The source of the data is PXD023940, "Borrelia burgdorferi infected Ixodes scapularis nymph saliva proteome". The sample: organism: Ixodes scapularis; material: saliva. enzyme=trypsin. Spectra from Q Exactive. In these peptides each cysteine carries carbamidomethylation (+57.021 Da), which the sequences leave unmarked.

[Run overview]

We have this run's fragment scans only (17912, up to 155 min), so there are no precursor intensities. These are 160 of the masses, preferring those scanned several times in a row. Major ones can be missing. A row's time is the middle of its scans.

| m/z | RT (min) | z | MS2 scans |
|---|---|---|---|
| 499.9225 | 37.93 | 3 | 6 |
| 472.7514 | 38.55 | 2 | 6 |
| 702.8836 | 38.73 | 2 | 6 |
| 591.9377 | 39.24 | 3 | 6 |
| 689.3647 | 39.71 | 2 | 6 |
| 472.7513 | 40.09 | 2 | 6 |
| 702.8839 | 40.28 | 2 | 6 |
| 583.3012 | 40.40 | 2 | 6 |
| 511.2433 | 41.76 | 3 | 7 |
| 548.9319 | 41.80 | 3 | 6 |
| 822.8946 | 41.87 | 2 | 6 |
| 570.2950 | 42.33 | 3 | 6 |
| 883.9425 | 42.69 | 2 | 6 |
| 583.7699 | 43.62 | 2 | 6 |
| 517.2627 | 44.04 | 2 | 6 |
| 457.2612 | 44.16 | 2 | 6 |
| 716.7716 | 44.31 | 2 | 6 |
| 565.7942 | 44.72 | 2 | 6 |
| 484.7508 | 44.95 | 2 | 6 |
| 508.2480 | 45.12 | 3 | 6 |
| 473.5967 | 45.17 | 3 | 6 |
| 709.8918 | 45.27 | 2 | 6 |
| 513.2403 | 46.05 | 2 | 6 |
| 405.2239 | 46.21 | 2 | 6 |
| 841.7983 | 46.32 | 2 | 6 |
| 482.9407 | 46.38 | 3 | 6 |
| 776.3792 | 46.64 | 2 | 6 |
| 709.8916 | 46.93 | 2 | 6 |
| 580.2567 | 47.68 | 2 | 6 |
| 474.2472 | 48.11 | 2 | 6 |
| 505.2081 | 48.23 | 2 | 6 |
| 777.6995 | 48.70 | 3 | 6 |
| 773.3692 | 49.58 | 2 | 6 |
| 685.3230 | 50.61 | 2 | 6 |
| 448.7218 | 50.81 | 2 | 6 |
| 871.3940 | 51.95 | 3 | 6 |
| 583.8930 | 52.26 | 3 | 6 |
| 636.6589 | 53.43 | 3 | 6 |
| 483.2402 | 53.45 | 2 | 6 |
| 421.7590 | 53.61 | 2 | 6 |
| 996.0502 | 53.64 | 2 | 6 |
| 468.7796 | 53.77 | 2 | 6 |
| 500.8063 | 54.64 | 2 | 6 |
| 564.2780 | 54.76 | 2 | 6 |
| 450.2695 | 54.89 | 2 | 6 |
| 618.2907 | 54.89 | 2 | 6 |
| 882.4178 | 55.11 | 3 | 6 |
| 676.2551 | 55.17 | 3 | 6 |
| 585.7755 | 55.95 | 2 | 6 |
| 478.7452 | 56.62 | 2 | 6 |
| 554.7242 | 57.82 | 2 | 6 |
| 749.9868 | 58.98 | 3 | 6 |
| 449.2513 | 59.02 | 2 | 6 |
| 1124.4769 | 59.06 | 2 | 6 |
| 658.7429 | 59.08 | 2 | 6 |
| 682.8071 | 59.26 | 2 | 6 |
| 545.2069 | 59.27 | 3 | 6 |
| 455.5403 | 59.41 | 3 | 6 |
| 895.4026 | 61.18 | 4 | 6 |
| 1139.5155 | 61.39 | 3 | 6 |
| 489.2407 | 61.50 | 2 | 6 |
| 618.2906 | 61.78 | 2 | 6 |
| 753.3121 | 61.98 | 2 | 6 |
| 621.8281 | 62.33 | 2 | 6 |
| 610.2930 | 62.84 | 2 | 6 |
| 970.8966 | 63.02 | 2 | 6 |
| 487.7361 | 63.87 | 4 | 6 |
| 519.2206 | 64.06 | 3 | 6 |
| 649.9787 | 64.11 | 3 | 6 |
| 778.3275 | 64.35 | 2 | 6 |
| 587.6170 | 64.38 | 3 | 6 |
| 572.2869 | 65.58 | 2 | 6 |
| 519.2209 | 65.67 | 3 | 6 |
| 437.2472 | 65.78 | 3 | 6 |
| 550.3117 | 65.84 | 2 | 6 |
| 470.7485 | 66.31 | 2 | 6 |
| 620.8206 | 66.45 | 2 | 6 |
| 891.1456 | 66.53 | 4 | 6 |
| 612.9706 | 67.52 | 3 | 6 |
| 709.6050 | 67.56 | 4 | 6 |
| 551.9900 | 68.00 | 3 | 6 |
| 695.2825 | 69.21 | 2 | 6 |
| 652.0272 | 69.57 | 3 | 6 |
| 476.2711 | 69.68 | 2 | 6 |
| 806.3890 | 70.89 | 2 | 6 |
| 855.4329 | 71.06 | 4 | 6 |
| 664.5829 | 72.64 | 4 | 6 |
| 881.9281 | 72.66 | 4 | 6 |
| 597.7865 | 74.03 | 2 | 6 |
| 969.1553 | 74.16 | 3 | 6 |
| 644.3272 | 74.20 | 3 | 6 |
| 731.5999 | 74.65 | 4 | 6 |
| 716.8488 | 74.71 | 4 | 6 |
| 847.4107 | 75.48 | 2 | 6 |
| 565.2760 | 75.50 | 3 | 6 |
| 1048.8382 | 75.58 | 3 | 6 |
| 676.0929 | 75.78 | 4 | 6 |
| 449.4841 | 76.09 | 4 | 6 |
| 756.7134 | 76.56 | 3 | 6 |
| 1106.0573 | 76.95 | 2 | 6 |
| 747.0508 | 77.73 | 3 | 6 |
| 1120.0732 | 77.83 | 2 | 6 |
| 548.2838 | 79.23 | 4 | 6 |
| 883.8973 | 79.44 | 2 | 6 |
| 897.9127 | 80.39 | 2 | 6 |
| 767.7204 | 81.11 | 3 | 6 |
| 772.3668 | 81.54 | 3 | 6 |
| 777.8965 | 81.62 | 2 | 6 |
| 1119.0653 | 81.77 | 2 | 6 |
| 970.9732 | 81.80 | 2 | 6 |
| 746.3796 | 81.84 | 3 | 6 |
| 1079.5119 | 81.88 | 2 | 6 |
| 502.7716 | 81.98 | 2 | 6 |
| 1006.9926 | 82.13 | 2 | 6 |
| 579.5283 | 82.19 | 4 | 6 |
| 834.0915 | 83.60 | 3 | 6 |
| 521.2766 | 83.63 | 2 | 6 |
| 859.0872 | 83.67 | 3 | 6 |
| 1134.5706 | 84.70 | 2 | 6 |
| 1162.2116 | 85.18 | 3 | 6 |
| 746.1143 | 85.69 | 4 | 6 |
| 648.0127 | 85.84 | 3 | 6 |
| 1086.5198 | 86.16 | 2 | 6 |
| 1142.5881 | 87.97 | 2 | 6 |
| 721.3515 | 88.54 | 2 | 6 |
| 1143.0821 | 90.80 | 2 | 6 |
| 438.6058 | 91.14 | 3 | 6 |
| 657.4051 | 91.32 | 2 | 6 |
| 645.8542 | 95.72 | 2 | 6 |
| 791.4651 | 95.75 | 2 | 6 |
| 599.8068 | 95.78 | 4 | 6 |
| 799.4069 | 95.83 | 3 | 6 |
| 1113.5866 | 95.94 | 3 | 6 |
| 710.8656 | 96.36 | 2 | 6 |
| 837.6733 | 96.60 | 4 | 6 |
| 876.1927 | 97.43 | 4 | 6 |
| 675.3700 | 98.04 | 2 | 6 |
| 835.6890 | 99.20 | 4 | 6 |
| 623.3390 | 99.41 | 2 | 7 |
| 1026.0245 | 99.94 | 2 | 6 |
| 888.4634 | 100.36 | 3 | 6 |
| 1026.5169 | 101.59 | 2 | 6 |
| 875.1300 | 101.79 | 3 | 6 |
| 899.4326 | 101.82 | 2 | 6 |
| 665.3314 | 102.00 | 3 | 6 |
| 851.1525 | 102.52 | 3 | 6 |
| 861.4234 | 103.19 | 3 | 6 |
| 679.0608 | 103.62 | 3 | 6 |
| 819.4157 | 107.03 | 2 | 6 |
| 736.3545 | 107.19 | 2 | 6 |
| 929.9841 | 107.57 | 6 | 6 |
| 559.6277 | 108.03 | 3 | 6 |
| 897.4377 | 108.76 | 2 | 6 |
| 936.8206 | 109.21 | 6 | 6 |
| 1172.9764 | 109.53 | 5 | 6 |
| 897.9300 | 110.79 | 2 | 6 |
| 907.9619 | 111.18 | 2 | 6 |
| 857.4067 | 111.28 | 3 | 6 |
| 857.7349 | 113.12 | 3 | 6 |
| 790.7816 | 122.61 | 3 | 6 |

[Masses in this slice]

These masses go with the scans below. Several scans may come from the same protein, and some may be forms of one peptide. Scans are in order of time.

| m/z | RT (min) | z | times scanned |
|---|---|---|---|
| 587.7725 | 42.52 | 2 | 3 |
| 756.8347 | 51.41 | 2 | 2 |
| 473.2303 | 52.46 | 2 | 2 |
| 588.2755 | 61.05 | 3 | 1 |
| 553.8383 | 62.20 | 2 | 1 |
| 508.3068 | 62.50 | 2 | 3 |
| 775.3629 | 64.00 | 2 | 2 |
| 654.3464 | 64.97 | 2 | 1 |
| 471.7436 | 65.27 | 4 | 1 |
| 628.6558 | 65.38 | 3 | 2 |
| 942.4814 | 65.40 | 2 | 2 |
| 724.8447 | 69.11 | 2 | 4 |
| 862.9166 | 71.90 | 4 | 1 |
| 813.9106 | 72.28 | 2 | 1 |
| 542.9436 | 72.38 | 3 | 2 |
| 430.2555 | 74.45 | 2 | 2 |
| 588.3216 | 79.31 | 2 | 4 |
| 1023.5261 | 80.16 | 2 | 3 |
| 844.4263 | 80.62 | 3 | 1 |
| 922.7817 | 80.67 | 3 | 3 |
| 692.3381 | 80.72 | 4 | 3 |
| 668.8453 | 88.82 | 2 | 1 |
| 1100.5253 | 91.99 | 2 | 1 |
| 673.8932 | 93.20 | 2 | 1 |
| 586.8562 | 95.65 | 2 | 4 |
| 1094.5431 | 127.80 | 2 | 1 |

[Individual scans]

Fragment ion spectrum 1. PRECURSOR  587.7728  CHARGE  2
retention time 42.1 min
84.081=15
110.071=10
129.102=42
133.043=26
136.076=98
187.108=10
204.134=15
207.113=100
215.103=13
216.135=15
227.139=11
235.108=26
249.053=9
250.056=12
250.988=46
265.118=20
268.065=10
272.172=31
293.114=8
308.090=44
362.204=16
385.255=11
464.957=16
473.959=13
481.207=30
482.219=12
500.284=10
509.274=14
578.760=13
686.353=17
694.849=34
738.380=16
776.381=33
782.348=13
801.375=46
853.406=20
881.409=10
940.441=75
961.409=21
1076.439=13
Fragment assignments: Imm-K-NH3 = 84.081, y_1-H2O = 129.102, Imm-Y = 136.076, a_2 = 207.113, b_2 = 235.108, y_4 = 362.204, y_5 = 509.274, y_7 = 738.380, y_8 = 853.406, y_9 = 940.441
Assignment: AYSDTQFGGTK
Posterior probability: 98%

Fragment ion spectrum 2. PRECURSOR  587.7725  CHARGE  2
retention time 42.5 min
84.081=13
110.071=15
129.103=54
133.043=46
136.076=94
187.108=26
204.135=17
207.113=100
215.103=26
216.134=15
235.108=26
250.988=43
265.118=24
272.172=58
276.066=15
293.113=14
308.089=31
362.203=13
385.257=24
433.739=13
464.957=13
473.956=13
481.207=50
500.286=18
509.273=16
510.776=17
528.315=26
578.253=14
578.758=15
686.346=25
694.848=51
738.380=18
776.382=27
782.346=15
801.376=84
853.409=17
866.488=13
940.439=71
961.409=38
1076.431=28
Same precursor as scan 1 and at about the same time. The peaks in common include that scan's b_2, y_4, y_5, y_7, y_8 and y_9.
Fragment assignments: Imm-K-NH3 = 84.081, y_1-H2O = 129.103, Imm-Y = 136.076, a_2 = 207.113, b_2 = 235.108, y_4 = 362.203, y_5 = 509.273, y_7 = 738.380, y_8 = 853.409, y_9 = 940.439
Assignment: AYSDTQFGGTK
Posterior probability: 98%

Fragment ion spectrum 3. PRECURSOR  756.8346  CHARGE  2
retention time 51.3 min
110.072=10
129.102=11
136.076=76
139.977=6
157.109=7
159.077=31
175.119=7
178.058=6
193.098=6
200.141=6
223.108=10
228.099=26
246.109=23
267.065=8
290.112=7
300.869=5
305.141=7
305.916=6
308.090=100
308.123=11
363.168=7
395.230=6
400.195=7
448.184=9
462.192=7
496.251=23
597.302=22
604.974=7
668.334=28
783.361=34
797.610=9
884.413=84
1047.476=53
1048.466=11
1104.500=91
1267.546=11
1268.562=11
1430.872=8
Fragment assignments: Imm-Y = 136.076, y_1-H2O = 157.109, b_2 = 159.077, y_1 = 175.119, b_3-H2O = 228.099, b_3 = 246.109, internal-GSY-H2O = 290.112, internal-GSY = 308.123, b_5-H2O = 448.184, y_4 = 496.251, y_5 = 597.302, y_6 = 668.334, y_7 = 783.361, y_8 = 884.413, y_9 = 1047.476, y_10 = 1104.500
Assignment: TGSYGYTDATGTYR
Posterior probability: 99%

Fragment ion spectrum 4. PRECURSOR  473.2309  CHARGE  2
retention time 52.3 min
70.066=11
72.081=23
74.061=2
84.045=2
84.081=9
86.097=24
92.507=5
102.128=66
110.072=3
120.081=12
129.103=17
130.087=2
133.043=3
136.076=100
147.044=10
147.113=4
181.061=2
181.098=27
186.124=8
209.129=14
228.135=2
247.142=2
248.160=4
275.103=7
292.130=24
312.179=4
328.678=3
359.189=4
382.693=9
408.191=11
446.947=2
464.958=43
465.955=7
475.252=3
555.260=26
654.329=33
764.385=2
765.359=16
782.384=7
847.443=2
Fragment assignments: Imm-V = 72.081, Imm-T = 74.061, Imm-Q-NH3 = 84.045, Imm-K-NH3 = 84.081, Imm-F = 120.081, y_1-H2O = 129.103, y_1-NH3 = 130.087, Imm-C(cam) = 133.043, Imm-Y = 136.076, y_1 = 147.113, internal-QV = 228.135, internal-VF = 247.142, y_2 = 248.160, b_2-NH3 = 275.103, b_2 = 292.130, y_6-H2O^2 = 382.693, y_3 = 408.191, y_4 = 555.260, y_5 = 654.329, y_6-NH3 = 765.359, y_6 = 782.384
Assignment: YQVFCTK
Posterior probability: 99%

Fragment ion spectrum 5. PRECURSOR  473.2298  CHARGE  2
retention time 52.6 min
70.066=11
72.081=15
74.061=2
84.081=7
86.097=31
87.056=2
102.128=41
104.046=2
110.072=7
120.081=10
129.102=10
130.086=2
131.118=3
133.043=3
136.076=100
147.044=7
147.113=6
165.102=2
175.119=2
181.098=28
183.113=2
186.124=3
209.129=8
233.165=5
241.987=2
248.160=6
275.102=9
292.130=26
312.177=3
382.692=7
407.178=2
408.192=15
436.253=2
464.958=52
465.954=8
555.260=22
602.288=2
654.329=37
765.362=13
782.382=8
The same precursor as scan 4 and at about the same time. Shared peaks include scan 4's b_2, y_1, y_2, y_3, y_4, y_5 and y_6.
Fragment assignments: Imm-V = 72.081, Imm-T = 74.061, Imm-K-NH3 = 84.081, Imm-F = 120.081, y_1-H2O = 129.102, y_1-NH3 = 130.086, Imm-C(cam) = 133.043, Imm-Y = 136.076, y_1 = 147.113, y_2 = 248.160, b_2-NH3 = 275.102, b_2 = 292.130, y_6-H2O^2 = 382.692, internal-VFC = 407.178, y_3 = 408.192, y_4 = 555.260, y_5 = 654.329, y_6-NH3 = 765.362, y_6 = 782.382
Assignment: YQVFCTK
Posterior probability: 99%

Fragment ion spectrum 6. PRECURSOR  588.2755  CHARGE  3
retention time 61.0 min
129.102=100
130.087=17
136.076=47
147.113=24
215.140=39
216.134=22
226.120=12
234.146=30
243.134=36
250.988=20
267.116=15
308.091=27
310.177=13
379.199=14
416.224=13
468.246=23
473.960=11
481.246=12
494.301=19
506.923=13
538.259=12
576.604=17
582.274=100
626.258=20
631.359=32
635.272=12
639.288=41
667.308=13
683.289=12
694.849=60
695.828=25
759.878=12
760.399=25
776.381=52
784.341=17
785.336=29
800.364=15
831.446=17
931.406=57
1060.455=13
Fragment assignments: y_1-H2O = 129.102, y_1-NH3 = 130.087, y_1 = 147.113, y_2-H2O = 216.134, y_2 = 234.146, y_7^2 = 416.224, b_4-H2O = 468.246, y_4 = 494.301, y_13^3 = 506.923, y_9^2 = 538.259, p-H2O^3 = 582.274, b_11-H2O^2 = 626.258, y_5 = 631.359, b_11^2 = 635.272, y_11^2 = 639.288, y_12^2 = 695.828, y_13^2 = 759.878, y_6 = 760.399, b_7-H2O = 785.336, y_7 = 831.446
Assignment: EDKLSDDEAEHFLSK
Posterior probability: 99%

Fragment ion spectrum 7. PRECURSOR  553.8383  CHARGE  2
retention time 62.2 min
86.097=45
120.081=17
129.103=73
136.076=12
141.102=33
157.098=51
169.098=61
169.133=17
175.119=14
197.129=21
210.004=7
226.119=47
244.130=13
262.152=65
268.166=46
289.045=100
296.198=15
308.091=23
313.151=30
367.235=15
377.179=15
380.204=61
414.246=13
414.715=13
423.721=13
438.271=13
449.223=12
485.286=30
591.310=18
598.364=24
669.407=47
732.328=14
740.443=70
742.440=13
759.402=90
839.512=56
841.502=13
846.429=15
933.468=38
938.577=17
Fragment assignments: Imm-L/I = 86.097, a_2 = 141.102, b_2 = 169.098, y_1 = 175.119, b_3 = 268.166, internal-PVV = 296.198, b_4 = 367.235, y_4 = 414.246, b_5 = 438.271, y_5 = 485.286, y_6 = 598.364, y_7 = 669.407, y_8 = 740.443, y_9 = 839.512, y_10 = 938.577
Assignment: APVVAAIAAAPR
Posterior probability: 99%

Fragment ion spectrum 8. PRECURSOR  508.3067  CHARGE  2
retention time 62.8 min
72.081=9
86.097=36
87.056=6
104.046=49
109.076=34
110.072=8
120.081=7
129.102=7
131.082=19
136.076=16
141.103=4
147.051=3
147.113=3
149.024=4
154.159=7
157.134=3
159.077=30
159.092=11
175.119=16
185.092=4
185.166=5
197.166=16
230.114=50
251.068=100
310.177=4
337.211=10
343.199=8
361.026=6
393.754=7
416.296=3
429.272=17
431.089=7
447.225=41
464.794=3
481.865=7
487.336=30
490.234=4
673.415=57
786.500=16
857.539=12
Fragment assignments: Imm-L/I = 86.097, a_2 = 131.082, b_2 = 159.077, Imm-W = 159.092, y_1 = 175.119, b_3 = 230.114, y_5^2 = 337.211, b_4 = 343.199, y_6^2 = 393.754, y_3 = 416.296, y_7^2 = 429.272, y_8^2 = 464.794, y_4 = 487.336, y_5 = 673.415, y_6 = 786.500, y_7 = 857.539
Assignment: SAALWALKR
Posterior probability: 99%

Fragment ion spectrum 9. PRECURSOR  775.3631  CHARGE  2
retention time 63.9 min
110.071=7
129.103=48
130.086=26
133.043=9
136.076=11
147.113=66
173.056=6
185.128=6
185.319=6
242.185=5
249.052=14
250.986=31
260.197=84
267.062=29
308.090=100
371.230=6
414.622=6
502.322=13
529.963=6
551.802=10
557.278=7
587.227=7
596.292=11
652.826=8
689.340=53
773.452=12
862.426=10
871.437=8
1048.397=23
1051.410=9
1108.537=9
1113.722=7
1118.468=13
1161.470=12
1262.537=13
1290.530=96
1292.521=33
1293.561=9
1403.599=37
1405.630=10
Fragment assignments: y_1-H2O = 129.103, y_1-NH3 = 130.086, Imm-C(cam) = 133.043, y_1 = 147.113, b_2 = 173.056, y_2-H2O = 242.185, y_2 = 260.197, y_3-H2O = 371.230, y_4 = 502.322, y_9^2 = 551.802, y_11^2 = 689.340, y_6 = 773.452, y_7-NH3 = 871.437, b_9 = 1048.397, b_10 = 1161.470, a_11 = 1262.537, b_11 = 1290.530, b_12 = 1403.599
Assignment: GDCDTLDRDLELK
Posterior probability: 99%

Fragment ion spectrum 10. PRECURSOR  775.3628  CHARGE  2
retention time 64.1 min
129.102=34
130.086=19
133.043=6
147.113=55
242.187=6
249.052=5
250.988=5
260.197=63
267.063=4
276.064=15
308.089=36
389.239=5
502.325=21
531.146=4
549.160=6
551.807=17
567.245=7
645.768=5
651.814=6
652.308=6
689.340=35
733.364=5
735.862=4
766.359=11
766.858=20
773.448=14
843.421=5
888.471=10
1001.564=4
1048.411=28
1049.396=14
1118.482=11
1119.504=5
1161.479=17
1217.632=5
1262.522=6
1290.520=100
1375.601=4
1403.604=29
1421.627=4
The same precursor as scan 9 and at about the same time. Shared peaks include that scan's b_11, b_12, y_1, y_2, y_4, y_6, y_9^2 and y_11^2.
Fragment assignments: y_1-H2O = 129.102, y_1-NH3 = 130.086, Imm-C(cam) = 133.043, y_1 = 147.113, y_2-H2O = 242.187, y_2 = 260.197, internal-DC = 276.064, y_3 = 389.239, y_4 = 502.325, b_5-H2O = 531.146, b_5 = 549.160, y_9^2 = 551.807, b_11^2 = 645.768, y_11^2 = 689.340, p-H2O^2 = 766.359, p-NH3^2 = 766.858, y_6 = 773.448, y_7 = 888.471, y_8 = 1001.564, b_9 = 1048.411, b_10 = 1161.479, y_10 = 1217.632, a_11 = 1262.522, b_11 = 1290.520, b_12 = 1403.604
Assignment: GDCDTLDRDLELK
Posterior probability: 99%

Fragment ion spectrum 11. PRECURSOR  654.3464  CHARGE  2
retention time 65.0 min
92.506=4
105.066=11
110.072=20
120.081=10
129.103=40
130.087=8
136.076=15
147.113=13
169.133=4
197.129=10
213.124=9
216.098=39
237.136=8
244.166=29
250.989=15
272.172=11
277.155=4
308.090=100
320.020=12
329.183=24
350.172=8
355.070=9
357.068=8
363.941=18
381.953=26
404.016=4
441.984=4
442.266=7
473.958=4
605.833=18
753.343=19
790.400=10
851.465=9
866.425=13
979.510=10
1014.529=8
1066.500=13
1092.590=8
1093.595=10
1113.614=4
Fragment assignments: y_1-H2O = 129.103, y_1-NH3 = 130.087, Imm-Y = 136.076, y_1 = 147.113, b_2 = 216.098, y_2 = 244.166, b_3 = 329.183, b_4 = 442.266, y_7 = 753.343, y_8 = 866.425, y_9 = 979.510, y_10 = 1092.590, y_10 M+1 = 1093.595
Assignment: SQLLISSGYDPK
Posterior probability: 99%

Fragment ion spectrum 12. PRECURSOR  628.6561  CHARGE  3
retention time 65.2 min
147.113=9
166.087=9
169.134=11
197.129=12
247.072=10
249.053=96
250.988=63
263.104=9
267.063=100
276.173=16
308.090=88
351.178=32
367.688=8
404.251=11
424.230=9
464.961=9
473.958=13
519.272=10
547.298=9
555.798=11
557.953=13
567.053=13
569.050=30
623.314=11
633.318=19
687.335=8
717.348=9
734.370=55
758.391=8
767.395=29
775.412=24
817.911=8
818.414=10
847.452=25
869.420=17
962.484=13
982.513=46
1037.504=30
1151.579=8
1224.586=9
Fragment assignments: y_1 = 147.113, b_3 = 351.178, y_6^2 = 367.688, y_3 = 404.251, y_7^2 = 424.230, y_4 = 519.272, b_5 = 547.298, y_5 = 633.318, internal-PVIDFD = 687.335, y_6-NH3 = 717.348, y_6 = 734.370, b_7-NH3 = 758.391, y_13^2 = 767.395, b_7 = 775.412, y_7 = 847.452, b_15^2 = 869.420, y_8 = 962.484, b_9 = 1037.504, y_10 = 1224.586
Assignment: VNHPVIDFDLTNDKEK
Posterior probability: 99%

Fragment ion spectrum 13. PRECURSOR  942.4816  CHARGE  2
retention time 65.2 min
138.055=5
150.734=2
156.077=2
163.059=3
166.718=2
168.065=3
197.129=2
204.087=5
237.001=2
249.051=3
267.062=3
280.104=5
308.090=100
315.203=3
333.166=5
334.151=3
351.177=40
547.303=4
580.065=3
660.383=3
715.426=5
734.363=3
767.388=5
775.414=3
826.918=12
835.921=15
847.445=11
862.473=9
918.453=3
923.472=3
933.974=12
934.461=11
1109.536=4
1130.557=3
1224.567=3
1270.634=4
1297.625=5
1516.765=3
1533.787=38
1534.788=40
Same neutral mass as scan 12, in a different charge state and at about the same time. Shared peaks include scan 12's b_3, b_5, b_7, y_6, y_7, y_10 and y_13^2.
Fragment assignments: internal-PV = 197.129, b_3-H2O = 333.166, b_3-NH3 = 334.151, b_3 = 351.177, b_5 = 547.303, b_6 = 660.383, y_6 = 734.363, y_13^2 = 767.388, b_7 = 775.414, y_14-H2O^2 = 826.918, y_14^2 = 835.921, y_7 = 847.445, p-NH3^2 = 933.974, y_9 = 1109.536, y_10 = 1224.567, y_13-NH3 = 1516.765, y_13 = 1533.787, y_13 M+1 = 1534.788
Assignment: VNHPVIDFDLTNDKEK
Posterior probability: 90%

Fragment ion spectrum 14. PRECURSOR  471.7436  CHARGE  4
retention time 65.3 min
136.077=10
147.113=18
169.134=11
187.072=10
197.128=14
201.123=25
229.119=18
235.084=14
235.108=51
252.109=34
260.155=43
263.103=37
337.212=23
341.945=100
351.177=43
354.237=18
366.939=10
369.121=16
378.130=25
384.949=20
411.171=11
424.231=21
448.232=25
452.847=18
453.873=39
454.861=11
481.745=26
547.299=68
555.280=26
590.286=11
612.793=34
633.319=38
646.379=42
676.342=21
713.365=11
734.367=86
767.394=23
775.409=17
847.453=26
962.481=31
The same neutral mass as scan 12, in a different charge state and at about the same time. Shared peaks include that scan's b_7, y_1, y_5, y_6, y_7, y_7^2, y_8 and y_13^2.
Fragment assignments: y_1 = 147.113, internal-PV-CO = 169.134, internal-PV = 197.128, internal-ID-CO = 201.123, internal-ID = 229.119, internal-DF-CO = 235.108, internal-NH = 252.109, internal-DF = 263.103, b_3 = 351.177, internal-DFD = 378.130, y_7^2 = 424.231, b_4 = 448.232, y_8^2 = 481.745, b_5 = 547.299, y_9^2 = 555.280, y_10^2 = 612.793, y_5 = 633.319, y_6 = 734.367, y_13^2 = 767.394, b_7 = 775.409, y_7 = 847.453, y_8 = 962.481
Assignment: VNHPVIDFDLTNDKEK
Posterior probability: 99%

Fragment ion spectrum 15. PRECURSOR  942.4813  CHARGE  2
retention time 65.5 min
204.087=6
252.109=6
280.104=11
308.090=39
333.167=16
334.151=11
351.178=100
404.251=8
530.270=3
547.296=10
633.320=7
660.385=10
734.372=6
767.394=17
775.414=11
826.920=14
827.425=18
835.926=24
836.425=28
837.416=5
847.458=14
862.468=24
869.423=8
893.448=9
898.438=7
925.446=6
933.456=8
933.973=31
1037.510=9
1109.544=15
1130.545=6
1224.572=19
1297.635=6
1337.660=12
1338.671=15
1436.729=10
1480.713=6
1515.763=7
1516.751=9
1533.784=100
Same precursor as scan 13 and at about the same time. Recurring here: that scan's b_7, y_6, y_7, y_9, y_10, y_13, y_13^2 and y_14^2.
Fragment assignments: internal-NH = 252.109, b_3-H2O = 333.167, b_3-NH3 = 334.151, b_3 = 351.178, y_3 = 404.251, b_5-NH3 = 530.270, b_5 = 547.296, y_5 = 633.320, b_6 = 660.385, y_6 = 734.372, y_13^2 = 767.394, b_7 = 775.414, y_14-H2O^2 = 826.920, y_14-H2O^2 M+1 = 827.425, y_14^2 = 835.926, y_14^2 M+1 = 836.425, y_7 = 847.458, b_15^2 = 869.423, p-NH3^2 = 933.973, b_9 = 1037.510, y_9 = 1109.544, y_10 = 1224.572, y_11 = 1337.660, y_11 M+1 = 1338.671, y_12 = 1436.729, b_13 = 1480.713, y_13-H2O = 1515.763, y_13-NH3 = 1516.751, y_13 = 1533.784
Assignment: VNHPVIDFDLTNDKEK
Posterior probability: 99%

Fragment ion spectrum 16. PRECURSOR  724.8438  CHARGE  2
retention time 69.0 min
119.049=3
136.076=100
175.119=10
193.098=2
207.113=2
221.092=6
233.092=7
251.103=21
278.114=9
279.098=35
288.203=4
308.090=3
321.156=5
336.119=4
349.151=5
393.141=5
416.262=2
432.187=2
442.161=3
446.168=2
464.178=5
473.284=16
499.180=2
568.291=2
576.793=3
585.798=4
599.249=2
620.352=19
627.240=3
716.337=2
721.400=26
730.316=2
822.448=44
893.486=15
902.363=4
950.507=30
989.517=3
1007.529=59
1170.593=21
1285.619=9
Fragment assignments: Imm-Y = 136.076, y_1 = 175.119, internal-YG-CO = 193.098, internal-YG = 221.092, a_2 = 251.103, internal-YGG = 278.114, b_2 = 279.098, y_2 = 288.203, internal-DYG = 336.119, internal-YGGA = 349.151, internal-DYGG = 393.141, y_3 = 416.262, b_3 = 442.161, y_4 = 473.284, b_4 = 499.180, y_11-H2O^2 = 576.793, y_11^2 = 585.798, a_6 = 599.249, y_5 = 620.352, b_6 = 627.240, p-NH3^2 = 716.337, y_6 = 721.400, y_7 = 822.448, y_8 = 893.486, y_9 = 950.507, y_10-H2O = 989.517, y_10 = 1007.529, y_11 = 1170.593, y_12 = 1285.619
Assignment: YDYGGATTFGQIR
Posterior probability: 99%

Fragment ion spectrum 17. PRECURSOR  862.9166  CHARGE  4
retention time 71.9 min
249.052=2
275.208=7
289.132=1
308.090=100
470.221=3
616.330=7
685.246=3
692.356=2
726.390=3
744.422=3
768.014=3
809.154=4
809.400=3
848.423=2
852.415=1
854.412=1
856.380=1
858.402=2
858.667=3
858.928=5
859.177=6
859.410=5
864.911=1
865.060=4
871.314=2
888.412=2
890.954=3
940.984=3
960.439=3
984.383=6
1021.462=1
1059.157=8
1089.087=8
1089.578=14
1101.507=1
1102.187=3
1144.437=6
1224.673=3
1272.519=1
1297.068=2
Fragment assignments: y_2 = 275.208, y_5 = 616.330, b_6 = 685.246, y_18^3 = 726.390, y_6 = 744.422, p-H2O^4 = 858.402, p-NH3^4 = 858.667, b_8 = 871.314, y_14^2 = 890.954, b_9 = 984.383, y_18^2 = 1089.087, b_28^3 = 1101.507, b_10 = 1144.437, b_11 = 1272.519
Assignment: TDSEHDEGLCKPSLVSHFFNYQIKPEDKK
Posterior probability: 90%

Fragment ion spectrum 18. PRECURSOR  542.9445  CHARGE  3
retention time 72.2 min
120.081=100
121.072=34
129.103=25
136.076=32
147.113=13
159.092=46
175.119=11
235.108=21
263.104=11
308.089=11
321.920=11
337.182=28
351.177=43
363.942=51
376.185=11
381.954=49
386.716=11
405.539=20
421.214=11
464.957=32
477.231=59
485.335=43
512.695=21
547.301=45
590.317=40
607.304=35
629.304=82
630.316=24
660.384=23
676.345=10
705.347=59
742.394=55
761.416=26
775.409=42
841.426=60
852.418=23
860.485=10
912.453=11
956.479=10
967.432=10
Relative to scan 14, this peptide measures about 257.13 Da lighter. The peaks in common include scan 14's b_3, b_5, b_7 and y_1. Moved by the same mass: that scan's y_5 to 376.185 (y_3 here), y_6 to 477.231 (y_4 here), y_7 to 590.317 (y_5 here), y_8 to 705.347 (y_6 here).
Fragment assignments: Imm-F = 120.081, y_1-H2O = 129.103, y_1 = 147.113, b_3 = 351.177, y_3 = 376.185, y_4 = 477.231, b_5 = 547.301, y_5 = 590.317, y_11-NH3^2 = 630.316, b_6 = 660.384, y_6 = 705.347, b_7 = 775.409, y_7 = 852.418, y_8 = 967.432
Assignment: VNHPVIDFDLTNDK
Posterior probability: 99%

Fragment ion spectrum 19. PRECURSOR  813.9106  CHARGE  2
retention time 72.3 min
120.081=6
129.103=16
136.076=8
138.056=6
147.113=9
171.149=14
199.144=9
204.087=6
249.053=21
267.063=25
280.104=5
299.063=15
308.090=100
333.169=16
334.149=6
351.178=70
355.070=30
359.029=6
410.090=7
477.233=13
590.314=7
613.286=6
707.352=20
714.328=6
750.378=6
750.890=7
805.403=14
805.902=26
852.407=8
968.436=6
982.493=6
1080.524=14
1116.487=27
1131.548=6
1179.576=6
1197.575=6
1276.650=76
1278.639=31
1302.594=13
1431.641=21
The same neutral mass as scan 18, in a different charge state and at about the same time. Recurring here: that scan's b_3, y_1, y_4, y_5 and y_7.
Fragment assignments: Imm-F = 120.081, y_1-H2O = 129.103, y_1 = 147.113, b_3-H2O = 333.169, b_3-NH3 = 334.149, b_3 = 351.178, y_4 = 477.233, y_5 = 590.314, y_12^2 = 707.352, p-NH3^2 = 805.403, p-NH3^2 M+1 = 805.902, y_7 = 852.407, y_9 = 1080.524, y_10 = 1179.576, y_11 = 1276.650
Assignment: VNHPVIDFDLTNDK
Posterior probability: 99%

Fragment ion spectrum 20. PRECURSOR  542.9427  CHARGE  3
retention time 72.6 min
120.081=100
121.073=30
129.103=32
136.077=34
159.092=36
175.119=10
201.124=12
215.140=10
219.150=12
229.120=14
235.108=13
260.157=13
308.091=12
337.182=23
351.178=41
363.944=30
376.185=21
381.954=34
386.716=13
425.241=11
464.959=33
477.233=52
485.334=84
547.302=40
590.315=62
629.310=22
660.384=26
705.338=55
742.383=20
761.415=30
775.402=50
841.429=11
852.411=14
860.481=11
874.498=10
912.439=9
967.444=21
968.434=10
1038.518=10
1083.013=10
The same neutral mass as scan 19, in a different charge state and at about the same time. The peaks in common include that scan's b_3, y_4, y_5 and y_7.
Fragment assignments: Imm-F = 120.081, y_1-H2O = 129.103, internal-ID-CO = 201.124, internal-LT = 215.140, internal-ID = 229.120, b_3 = 351.178, y_3 = 376.185, internal-PVID = 425.241, y_4 = 477.233, b_5 = 547.302, y_5 = 590.315, b_6 = 660.384, y_6 = 705.338, b_7 = 775.402, y_7 = 852.411, y_8 = 967.444
Assignment: VNHPVIDFDLTNDK
Posterior probability: 99%

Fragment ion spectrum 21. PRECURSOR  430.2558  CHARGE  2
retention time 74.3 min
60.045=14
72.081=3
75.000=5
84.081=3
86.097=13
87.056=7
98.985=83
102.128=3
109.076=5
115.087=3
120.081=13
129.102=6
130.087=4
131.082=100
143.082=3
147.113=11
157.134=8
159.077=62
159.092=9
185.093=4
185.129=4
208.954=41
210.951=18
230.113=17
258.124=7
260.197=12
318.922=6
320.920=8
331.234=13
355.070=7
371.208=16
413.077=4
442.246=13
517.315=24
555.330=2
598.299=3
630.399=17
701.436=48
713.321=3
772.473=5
Relative to scan 8, the neutral mass is about 156.10 Da lighter. Shared peaks include scan 8's b_2 and b_3. Shifted by that mass: that scan's y_3 to 260.197 (y_2 here), y_4 to 331.234 (y_3 here), y_5 to 517.315 (y_4 here), y_6 to 630.399 (y_5 here), y_7 to 701.436 (y_6 here).
Fragment assignments: a_1 = 60.045, Imm-K-NH3 = 84.081, Imm-L/I = 86.097, internal-AA-CO = 115.087, y_1-H2O = 129.102, y_1-NH3 = 130.087, a_2 = 131.082, internal-AA = 143.082, y_1 = 147.113, internal-AL-CO = 157.134, b_2 = 159.077, Imm-W = 159.092, internal-AL = 185.129, b_3 = 230.113, internal-WA = 258.124, y_2 = 260.197, y_3 = 331.234, internal-ALW = 371.208, internal-AALW = 442.246, y_4 = 517.315, y_5 = 630.399, y_6 = 701.436, y_7 = 772.473
Assignment: SAALWALK
Posterior probability: 99%

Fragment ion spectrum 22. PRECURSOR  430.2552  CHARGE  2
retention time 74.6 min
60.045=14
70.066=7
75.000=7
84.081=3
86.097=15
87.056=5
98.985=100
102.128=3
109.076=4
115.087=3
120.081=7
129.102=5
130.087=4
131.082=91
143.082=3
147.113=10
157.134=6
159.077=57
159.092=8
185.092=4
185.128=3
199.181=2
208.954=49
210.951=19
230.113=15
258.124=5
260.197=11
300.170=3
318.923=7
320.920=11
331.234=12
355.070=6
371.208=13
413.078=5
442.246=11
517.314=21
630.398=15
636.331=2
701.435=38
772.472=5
The same precursor as scan 21 and at about the same time. Recurring here: scan 21's b_3, y_1, y_2, y_3, y_4, y_5, y_6 and y_7.
Fragment assignments: a_1 = 60.045, Imm-K-NH3 = 84.081, Imm-L/I = 86.097, internal-AA-CO = 115.087, y_1-H2O = 129.102, y_1-NH3 = 130.087, a_2 = 131.082, internal-AA = 143.082, y_1 = 147.113, internal-AL-CO = 157.134, b_2 = 159.077, Imm-W = 159.092, internal-AL = 185.128, b_3 = 230.113, internal-WA = 258.124, y_2 = 260.197, internal-LW = 300.170, y_3 = 331.234, internal-ALW = 371.208, internal-AALW = 442.246, y_4 = 517.314, y_5 = 630.398, y_6 = 701.435, y_7 = 772.472
Assignment: SAALWALK
Posterior probability: 99%

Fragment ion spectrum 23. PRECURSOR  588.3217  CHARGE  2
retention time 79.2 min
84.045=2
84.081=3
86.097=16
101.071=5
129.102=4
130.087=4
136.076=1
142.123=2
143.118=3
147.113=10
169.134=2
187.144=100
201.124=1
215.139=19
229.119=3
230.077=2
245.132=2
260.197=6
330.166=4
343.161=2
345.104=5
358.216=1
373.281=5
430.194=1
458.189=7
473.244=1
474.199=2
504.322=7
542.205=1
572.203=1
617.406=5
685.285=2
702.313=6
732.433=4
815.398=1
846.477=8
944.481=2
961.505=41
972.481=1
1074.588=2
Fragment assignments: nothing assigned
Assignment: no peptide assigned

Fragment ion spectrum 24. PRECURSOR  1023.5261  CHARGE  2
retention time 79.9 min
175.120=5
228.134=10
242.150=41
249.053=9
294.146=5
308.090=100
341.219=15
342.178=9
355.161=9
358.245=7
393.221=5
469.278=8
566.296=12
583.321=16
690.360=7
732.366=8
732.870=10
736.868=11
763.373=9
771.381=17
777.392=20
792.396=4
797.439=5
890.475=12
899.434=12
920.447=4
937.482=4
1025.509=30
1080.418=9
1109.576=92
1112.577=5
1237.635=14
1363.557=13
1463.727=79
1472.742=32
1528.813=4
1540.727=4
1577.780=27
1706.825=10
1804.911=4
Fragment assignments: y_1 = 175.120, internal-QV = 228.134, b_2 = 242.150, b_3 = 341.219, internal-VQN = 342.178, internal-PEQ = 355.161, y_3 = 393.221, b_4 = 469.278, b_5-NH3 = 566.296, b_5 = 583.321, y_13^2 = 732.366, y_13^2 M+1 = 732.870, y_7 = 771.381, b_7-NH3 = 792.396, y_8 = 899.434, b_8-NH3 = 920.447, b_8 = 937.482, y_10 = 1109.576, y_11 = 1237.635, y_13 = 1463.727, y_14 = 1577.780, y_16 = 1804.911
Assignment: LQVQNPEQPLQSSGFAFR
Posterior probability: 75%

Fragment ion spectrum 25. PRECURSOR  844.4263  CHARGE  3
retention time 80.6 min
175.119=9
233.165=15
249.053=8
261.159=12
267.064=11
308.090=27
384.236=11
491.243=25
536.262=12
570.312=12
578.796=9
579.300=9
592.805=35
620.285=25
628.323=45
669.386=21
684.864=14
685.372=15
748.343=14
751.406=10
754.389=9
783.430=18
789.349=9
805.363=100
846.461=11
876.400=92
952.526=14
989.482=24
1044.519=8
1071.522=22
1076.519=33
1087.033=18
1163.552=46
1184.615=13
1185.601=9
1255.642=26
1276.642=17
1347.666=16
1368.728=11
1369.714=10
Fragment assignments: y_1 = 175.119, b_3 = 384.236, y_4 = 491.243, b_8^2 = 536.262, b_4 = 570.312, b_9^2 = 592.805, y_5 = 620.285, b_10^2 = 628.323, b_5 = 669.386, b_11^2 = 684.864, y_6 = 748.343, b_6 = 783.430, y_7 = 805.363, y_8 = 876.400, y_9 = 989.482, b_8 = 1071.522, y_10 = 1076.519, y_11 = 1163.552, b_9 = 1184.615, b_10 = 1255.642, y_12 = 1276.642, y_13 = 1347.666, b_11 = 1368.728
Assignment: RQVWVNCQLALSSLAGQEGCVR
Posterior probability: 99%

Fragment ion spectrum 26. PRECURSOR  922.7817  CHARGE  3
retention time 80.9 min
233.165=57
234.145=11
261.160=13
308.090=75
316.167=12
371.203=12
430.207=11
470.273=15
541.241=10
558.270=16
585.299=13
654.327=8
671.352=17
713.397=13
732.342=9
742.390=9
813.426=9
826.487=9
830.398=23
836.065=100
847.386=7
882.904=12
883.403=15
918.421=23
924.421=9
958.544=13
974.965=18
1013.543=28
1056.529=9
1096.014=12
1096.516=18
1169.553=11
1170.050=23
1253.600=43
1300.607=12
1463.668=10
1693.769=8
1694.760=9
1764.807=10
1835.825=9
Fragment assignments: a_2 = 233.165, y_2 = 234.145, b_2 = 261.160, internal-PAF = 316.167, y_3 = 371.203, y_4 = 470.273, internal-PAFNQ = 558.270, y_5 = 585.299, internal-PAFNQL = 671.352, y_6 = 713.397, y_12^2 = 732.342, y_7 = 826.487, y_22^3 = 836.065, y_14^2 = 847.386, y_15^2 = 882.904, y_15^2 M+1 = 883.403, y_16^2 = 918.421, y_17^2 = 974.965, y_9 = 1056.529, y_19^2 = 1096.014, y_19^2 M+1 = 1096.516, y_20^2 = 1169.553, y_20^2 M+1 = 1170.050, y_22^2 = 1253.600, y_11 = 1300.607, y_12 = 1463.668, y_14 = 1693.769, y_14 M+1 = 1694.760, y_15 = 1764.807, y_16 = 1835.825
Assignment: FIPAFNQLAATEYEDDDIKDVHSK
Posterior probability: 99%

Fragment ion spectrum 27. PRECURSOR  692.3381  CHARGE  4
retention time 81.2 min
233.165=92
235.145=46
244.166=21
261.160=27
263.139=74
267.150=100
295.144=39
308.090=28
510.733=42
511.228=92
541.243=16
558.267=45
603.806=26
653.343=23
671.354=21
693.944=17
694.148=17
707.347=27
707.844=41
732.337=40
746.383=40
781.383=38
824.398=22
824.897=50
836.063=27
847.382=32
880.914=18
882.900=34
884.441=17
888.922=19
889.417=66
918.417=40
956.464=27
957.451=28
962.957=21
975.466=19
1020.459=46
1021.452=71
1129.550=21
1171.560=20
The same neutral mass as scan 26, in a different charge state and at about the same time. Shared peaks include scan 26's b_2, y_12^2, y_14^2, y_15^2, y_16^2 and y_22^3.
Fragment assignments: a_2 = 233.165, b_2 = 261.160, internal-PAFNQ = 558.267, internal-PAFNQL = 671.354, y_12^2 = 732.337, y_22^3 = 836.063, y_14^2 = 847.382, y_15^2 = 882.900, y_16^2 = 918.417, y_10 = 1171.560
Assignment: FIPAFNQLAATEYEDDDIKDVHSK
Posterior probability: 90%

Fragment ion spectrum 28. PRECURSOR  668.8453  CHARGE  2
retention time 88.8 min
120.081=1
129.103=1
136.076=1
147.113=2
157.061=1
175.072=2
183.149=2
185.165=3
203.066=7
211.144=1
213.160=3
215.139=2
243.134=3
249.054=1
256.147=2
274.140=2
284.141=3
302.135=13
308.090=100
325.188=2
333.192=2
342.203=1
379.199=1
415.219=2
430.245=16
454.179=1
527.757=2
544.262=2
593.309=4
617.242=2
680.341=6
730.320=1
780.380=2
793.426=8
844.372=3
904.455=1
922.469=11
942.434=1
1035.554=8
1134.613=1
Fragment assignments: y_1-H2O = 129.103, Imm-Y = 136.076, y_1 = 147.113, a_2 = 175.072, b_2 = 203.066, a_3 = 274.140, b_3 = 302.135, y_2 = 333.192, internal-VLE = 342.203, b_4 = 415.219, y_3 = 430.245, b_5 = 544.262, y_4 = 593.309, y_5 = 680.341, y_6 = 793.426, y_7-H2O = 904.455, y_7 = 922.469, y_8 = 1035.554, y_9 = 1134.613
Assignment: SDVLEISYPWK
Posterior probability: 99%

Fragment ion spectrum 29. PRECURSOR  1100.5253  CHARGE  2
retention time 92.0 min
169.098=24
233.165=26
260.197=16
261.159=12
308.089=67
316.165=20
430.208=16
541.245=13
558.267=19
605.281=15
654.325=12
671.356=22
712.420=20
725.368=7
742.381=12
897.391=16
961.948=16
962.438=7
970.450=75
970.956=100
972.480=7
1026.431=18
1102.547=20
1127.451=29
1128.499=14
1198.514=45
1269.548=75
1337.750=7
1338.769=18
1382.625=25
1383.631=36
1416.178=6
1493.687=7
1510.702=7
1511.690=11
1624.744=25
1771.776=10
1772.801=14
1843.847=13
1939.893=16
Against scan 26, the neutral mass is about 566.29 Da lighter. The peaks in common include that scan's b_2. Shifted by that mass, divided by the ion's charge: scan 26's y_7 to 260.197 (y_2 here), y_12 to 897.391 (y_7 here), y_15 to 1198.514 (y_10 here), y_16 to 1269.548 (y_11 here), y_22^2 to 970.450 (y_17^2 here).
Fragment assignments: internal-PA = 169.098, a_2 = 233.165, y_2 = 260.197, b_2 = 261.159, internal-PAF = 316.165, internal-PAFN = 430.208, internal-PAFNQ = 558.267, y_5 = 605.281, internal-PAFNQL = 671.356, y_7 = 897.391, y_17-NH3^2 = 961.948, y_17^2 = 970.450, y_17^2 M+1 = 970.956, y_8 = 1026.431, y_9 = 1127.451, y_10 = 1198.514, y_11 = 1269.548, y_12 = 1382.625, y_12 M+1 = 1383.631, y_13-NH3 = 1493.687, y_13 = 1510.702, y_14 = 1624.744, y_15 = 1771.776, y_17 = 1939.893
Assignment: FIPAFNQLAATEYEDDDIK
Posterior probability: 99%

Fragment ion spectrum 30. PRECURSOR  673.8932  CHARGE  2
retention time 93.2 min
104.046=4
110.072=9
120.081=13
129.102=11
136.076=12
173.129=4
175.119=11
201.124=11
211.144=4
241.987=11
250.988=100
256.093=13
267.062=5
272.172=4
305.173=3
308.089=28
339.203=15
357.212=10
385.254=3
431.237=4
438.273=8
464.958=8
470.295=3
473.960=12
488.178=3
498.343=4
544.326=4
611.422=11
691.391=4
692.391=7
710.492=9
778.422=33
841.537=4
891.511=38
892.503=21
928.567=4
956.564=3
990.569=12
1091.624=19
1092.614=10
Fragment assignments: Imm-F = 120.081, a_2 = 129.102, y_1 = 175.119, b_4-H2O = 339.203, b_4 = 357.212, y_3 = 431.237, b_5-H2O = 438.273, y_4 = 544.326, y_5 = 691.391, y_6 = 778.422, y_7 = 891.511, y_8 = 990.569, y_9 = 1091.624
Assignment: VGVTVLSFIQQR
Posterior probability: 99%

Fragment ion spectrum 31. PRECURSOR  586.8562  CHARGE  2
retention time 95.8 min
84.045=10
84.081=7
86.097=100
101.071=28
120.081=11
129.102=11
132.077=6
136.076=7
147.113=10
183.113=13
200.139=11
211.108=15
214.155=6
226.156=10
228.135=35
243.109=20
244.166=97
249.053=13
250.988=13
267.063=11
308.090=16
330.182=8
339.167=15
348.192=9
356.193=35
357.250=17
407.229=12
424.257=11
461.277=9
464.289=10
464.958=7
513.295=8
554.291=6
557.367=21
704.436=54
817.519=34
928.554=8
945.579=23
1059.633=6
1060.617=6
Fragment assignments: Imm-Q-NH3 = 84.045, Imm-K-NH3 = 84.081, Imm-L/I = 86.097, Imm-Q = 101.071, Imm-F = 120.081, y_1-H2O = 129.102, y_1 = 147.113, a_2 = 200.139, b_2-NH3 = 211.108, y_2-H2O = 226.156, b_2 = 228.135, internal-NQ = 243.109, y_2 = 244.166, internal-LFS-H2O = 330.182, b_3-NH3 = 339.167, internal-LFS = 348.192, b_3 = 356.193, y_3 = 357.250, internal-LFSL = 461.277, y_8-H2O^2 = 464.289, y_5 = 557.367, y_6 = 704.436, y_7 = 817.519, y_8-NH3 = 928.554, y_8 = 945.579
Assignment: LNQLFSLLPK
Posterior probability: 99%

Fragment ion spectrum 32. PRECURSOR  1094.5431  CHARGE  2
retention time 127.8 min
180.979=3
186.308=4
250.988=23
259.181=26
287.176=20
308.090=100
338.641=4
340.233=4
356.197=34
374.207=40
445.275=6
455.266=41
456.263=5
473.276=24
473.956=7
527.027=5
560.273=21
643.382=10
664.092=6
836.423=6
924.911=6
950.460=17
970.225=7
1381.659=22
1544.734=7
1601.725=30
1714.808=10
Fragment assignments: y_4-NH3 = 456.263, y_4 = 473.276, y_6 = 643.382, b_14 = 1601.725, b_15 = 1714.808
Assignment: CDLEDERVVGKDQGINLAR via the M+1 peak
Posterior probability: 55%

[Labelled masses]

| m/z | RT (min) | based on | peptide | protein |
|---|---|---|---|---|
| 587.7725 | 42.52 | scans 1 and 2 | AYSDTQFGGTK | Secreted protein, putative (B7P7G9) |
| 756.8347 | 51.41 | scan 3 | TGSYGYTDATGTYR | Cuticle protein, putative (B7P5P9) |
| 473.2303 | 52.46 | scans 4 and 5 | YQVFCTK | a variant or close relative of Secreted protein, putative (B7P7G9) |
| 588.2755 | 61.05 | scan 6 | EDKLSDDEAEHFLSK | Hemelipoglycoprotein, putative (B7QGE3) |
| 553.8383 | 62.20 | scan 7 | APVVAAIAAAPR | Cuticle protein, putative (B7P5P9) |
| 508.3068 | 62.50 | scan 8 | SAALWALKR | Hemelipoglycoprotein, putative (B7QGE3) |
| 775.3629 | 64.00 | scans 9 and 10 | GDCDTLDRDLELK | Secreted protein, putative (B7P7G9) |
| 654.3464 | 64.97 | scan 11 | SQLLISSGYDPK | Hemelipoglycoprotein, putative (B7QGE3) |
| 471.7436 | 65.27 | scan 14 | VNHPVIDFDLTNDKEK | Hemelipoglycoprotein, putative (B7QGE3) |
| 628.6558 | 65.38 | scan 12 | VNHPVIDFDLTNDKEK | Hemelipoglycoprotein, putative (B7QGE3) |
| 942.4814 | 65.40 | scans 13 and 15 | VNHPVIDFDLTNDKEK | Hemelipoglycoprotein, putative (B7QGE3) |
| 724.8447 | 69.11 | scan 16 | YDYGGATTFGQIR | Hemelipoglycoprotein, putative (B7QGE3) |
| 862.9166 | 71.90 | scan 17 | TDSEHDEGLCKPSLVSHFFNYQIKPEDKK | Hemelipoglycoprotein, putative (B7QGE3) |
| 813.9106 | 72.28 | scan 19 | VNHPVIDFDLTNDK | Hemelipoglycoprotein, putative (B7QGE3) |
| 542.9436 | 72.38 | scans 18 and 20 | VNHPVIDFDLTNDK | Hemelipoglycoprotein, putative (B7QGE3) |
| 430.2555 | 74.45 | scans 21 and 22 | SAALWALK | Hemelipoglycoprotein, putative (B7QGE3) |
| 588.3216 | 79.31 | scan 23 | unlabelled | - |
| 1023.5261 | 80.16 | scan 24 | LQVQNPEQPLQSSGFAFR (uncertain) | - |
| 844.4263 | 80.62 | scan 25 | RQVWVNCQLALSSLAGQEGCVR | Hemelipoglycoprotein, putative (B7QGE3) |
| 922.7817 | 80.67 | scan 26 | FIPAFNQLAATEYEDDDIKDVHSK | Hemelipoglycoprotein, putative (B7QGE3) |
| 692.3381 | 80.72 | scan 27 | FIPAFNQLAATEYEDDDIKDVHSK | Hemelipoglycoprotein, putative (B7QGE3) |
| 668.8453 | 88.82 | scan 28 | SDVLEISYPWK | Secreted protein, putative (B7P7G9) |
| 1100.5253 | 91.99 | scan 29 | FIPAFNQLAATEYEDDDIK | Hemelipoglycoprotein, putative (B7QGE3) |
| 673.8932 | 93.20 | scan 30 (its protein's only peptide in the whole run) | VGVTVLSFIQQR | carbonyl reductase (NADPH) (A0A4D5RQJ4) (rests on one peptide) |
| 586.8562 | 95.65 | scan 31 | LNQLFSLLPK | Secreted protein, putative (B7P7G9) |
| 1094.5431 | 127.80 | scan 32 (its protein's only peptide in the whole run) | CDLEDERVVGKDQGINLAR via the M+1 peak (uncertain) | RAS protein, putative (B7Q199), if the peptide is right (rests on one peptide) |

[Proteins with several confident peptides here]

- Scans 1, 2, 4, 5, 9, 10, 28 and 31: 5 peptides of Secreted protein, putative (IscW_ISCW002195, B7P7G9) or of its close relatives.
- Scans 3 and 7: 2 peptides of Cuticle protein, putative (IscW_ISCW016304, B7P5P9). These scans cover residues 52-65 and 101-112 of its 157 residues.
- Scans 6, 8, 11, 12, 13, 14, 15, 16, 17, 18, 19, 20, 21, 22, 25, 26, 27 and 29: 11 peptides of Hemelipoglycoprotein, putative (IscW_ISCW012424, B7QGE3). These scans cover residues 94-133, 200-214, 241-262, 265-293, 334-342 and 448-472 of its 1325 residues.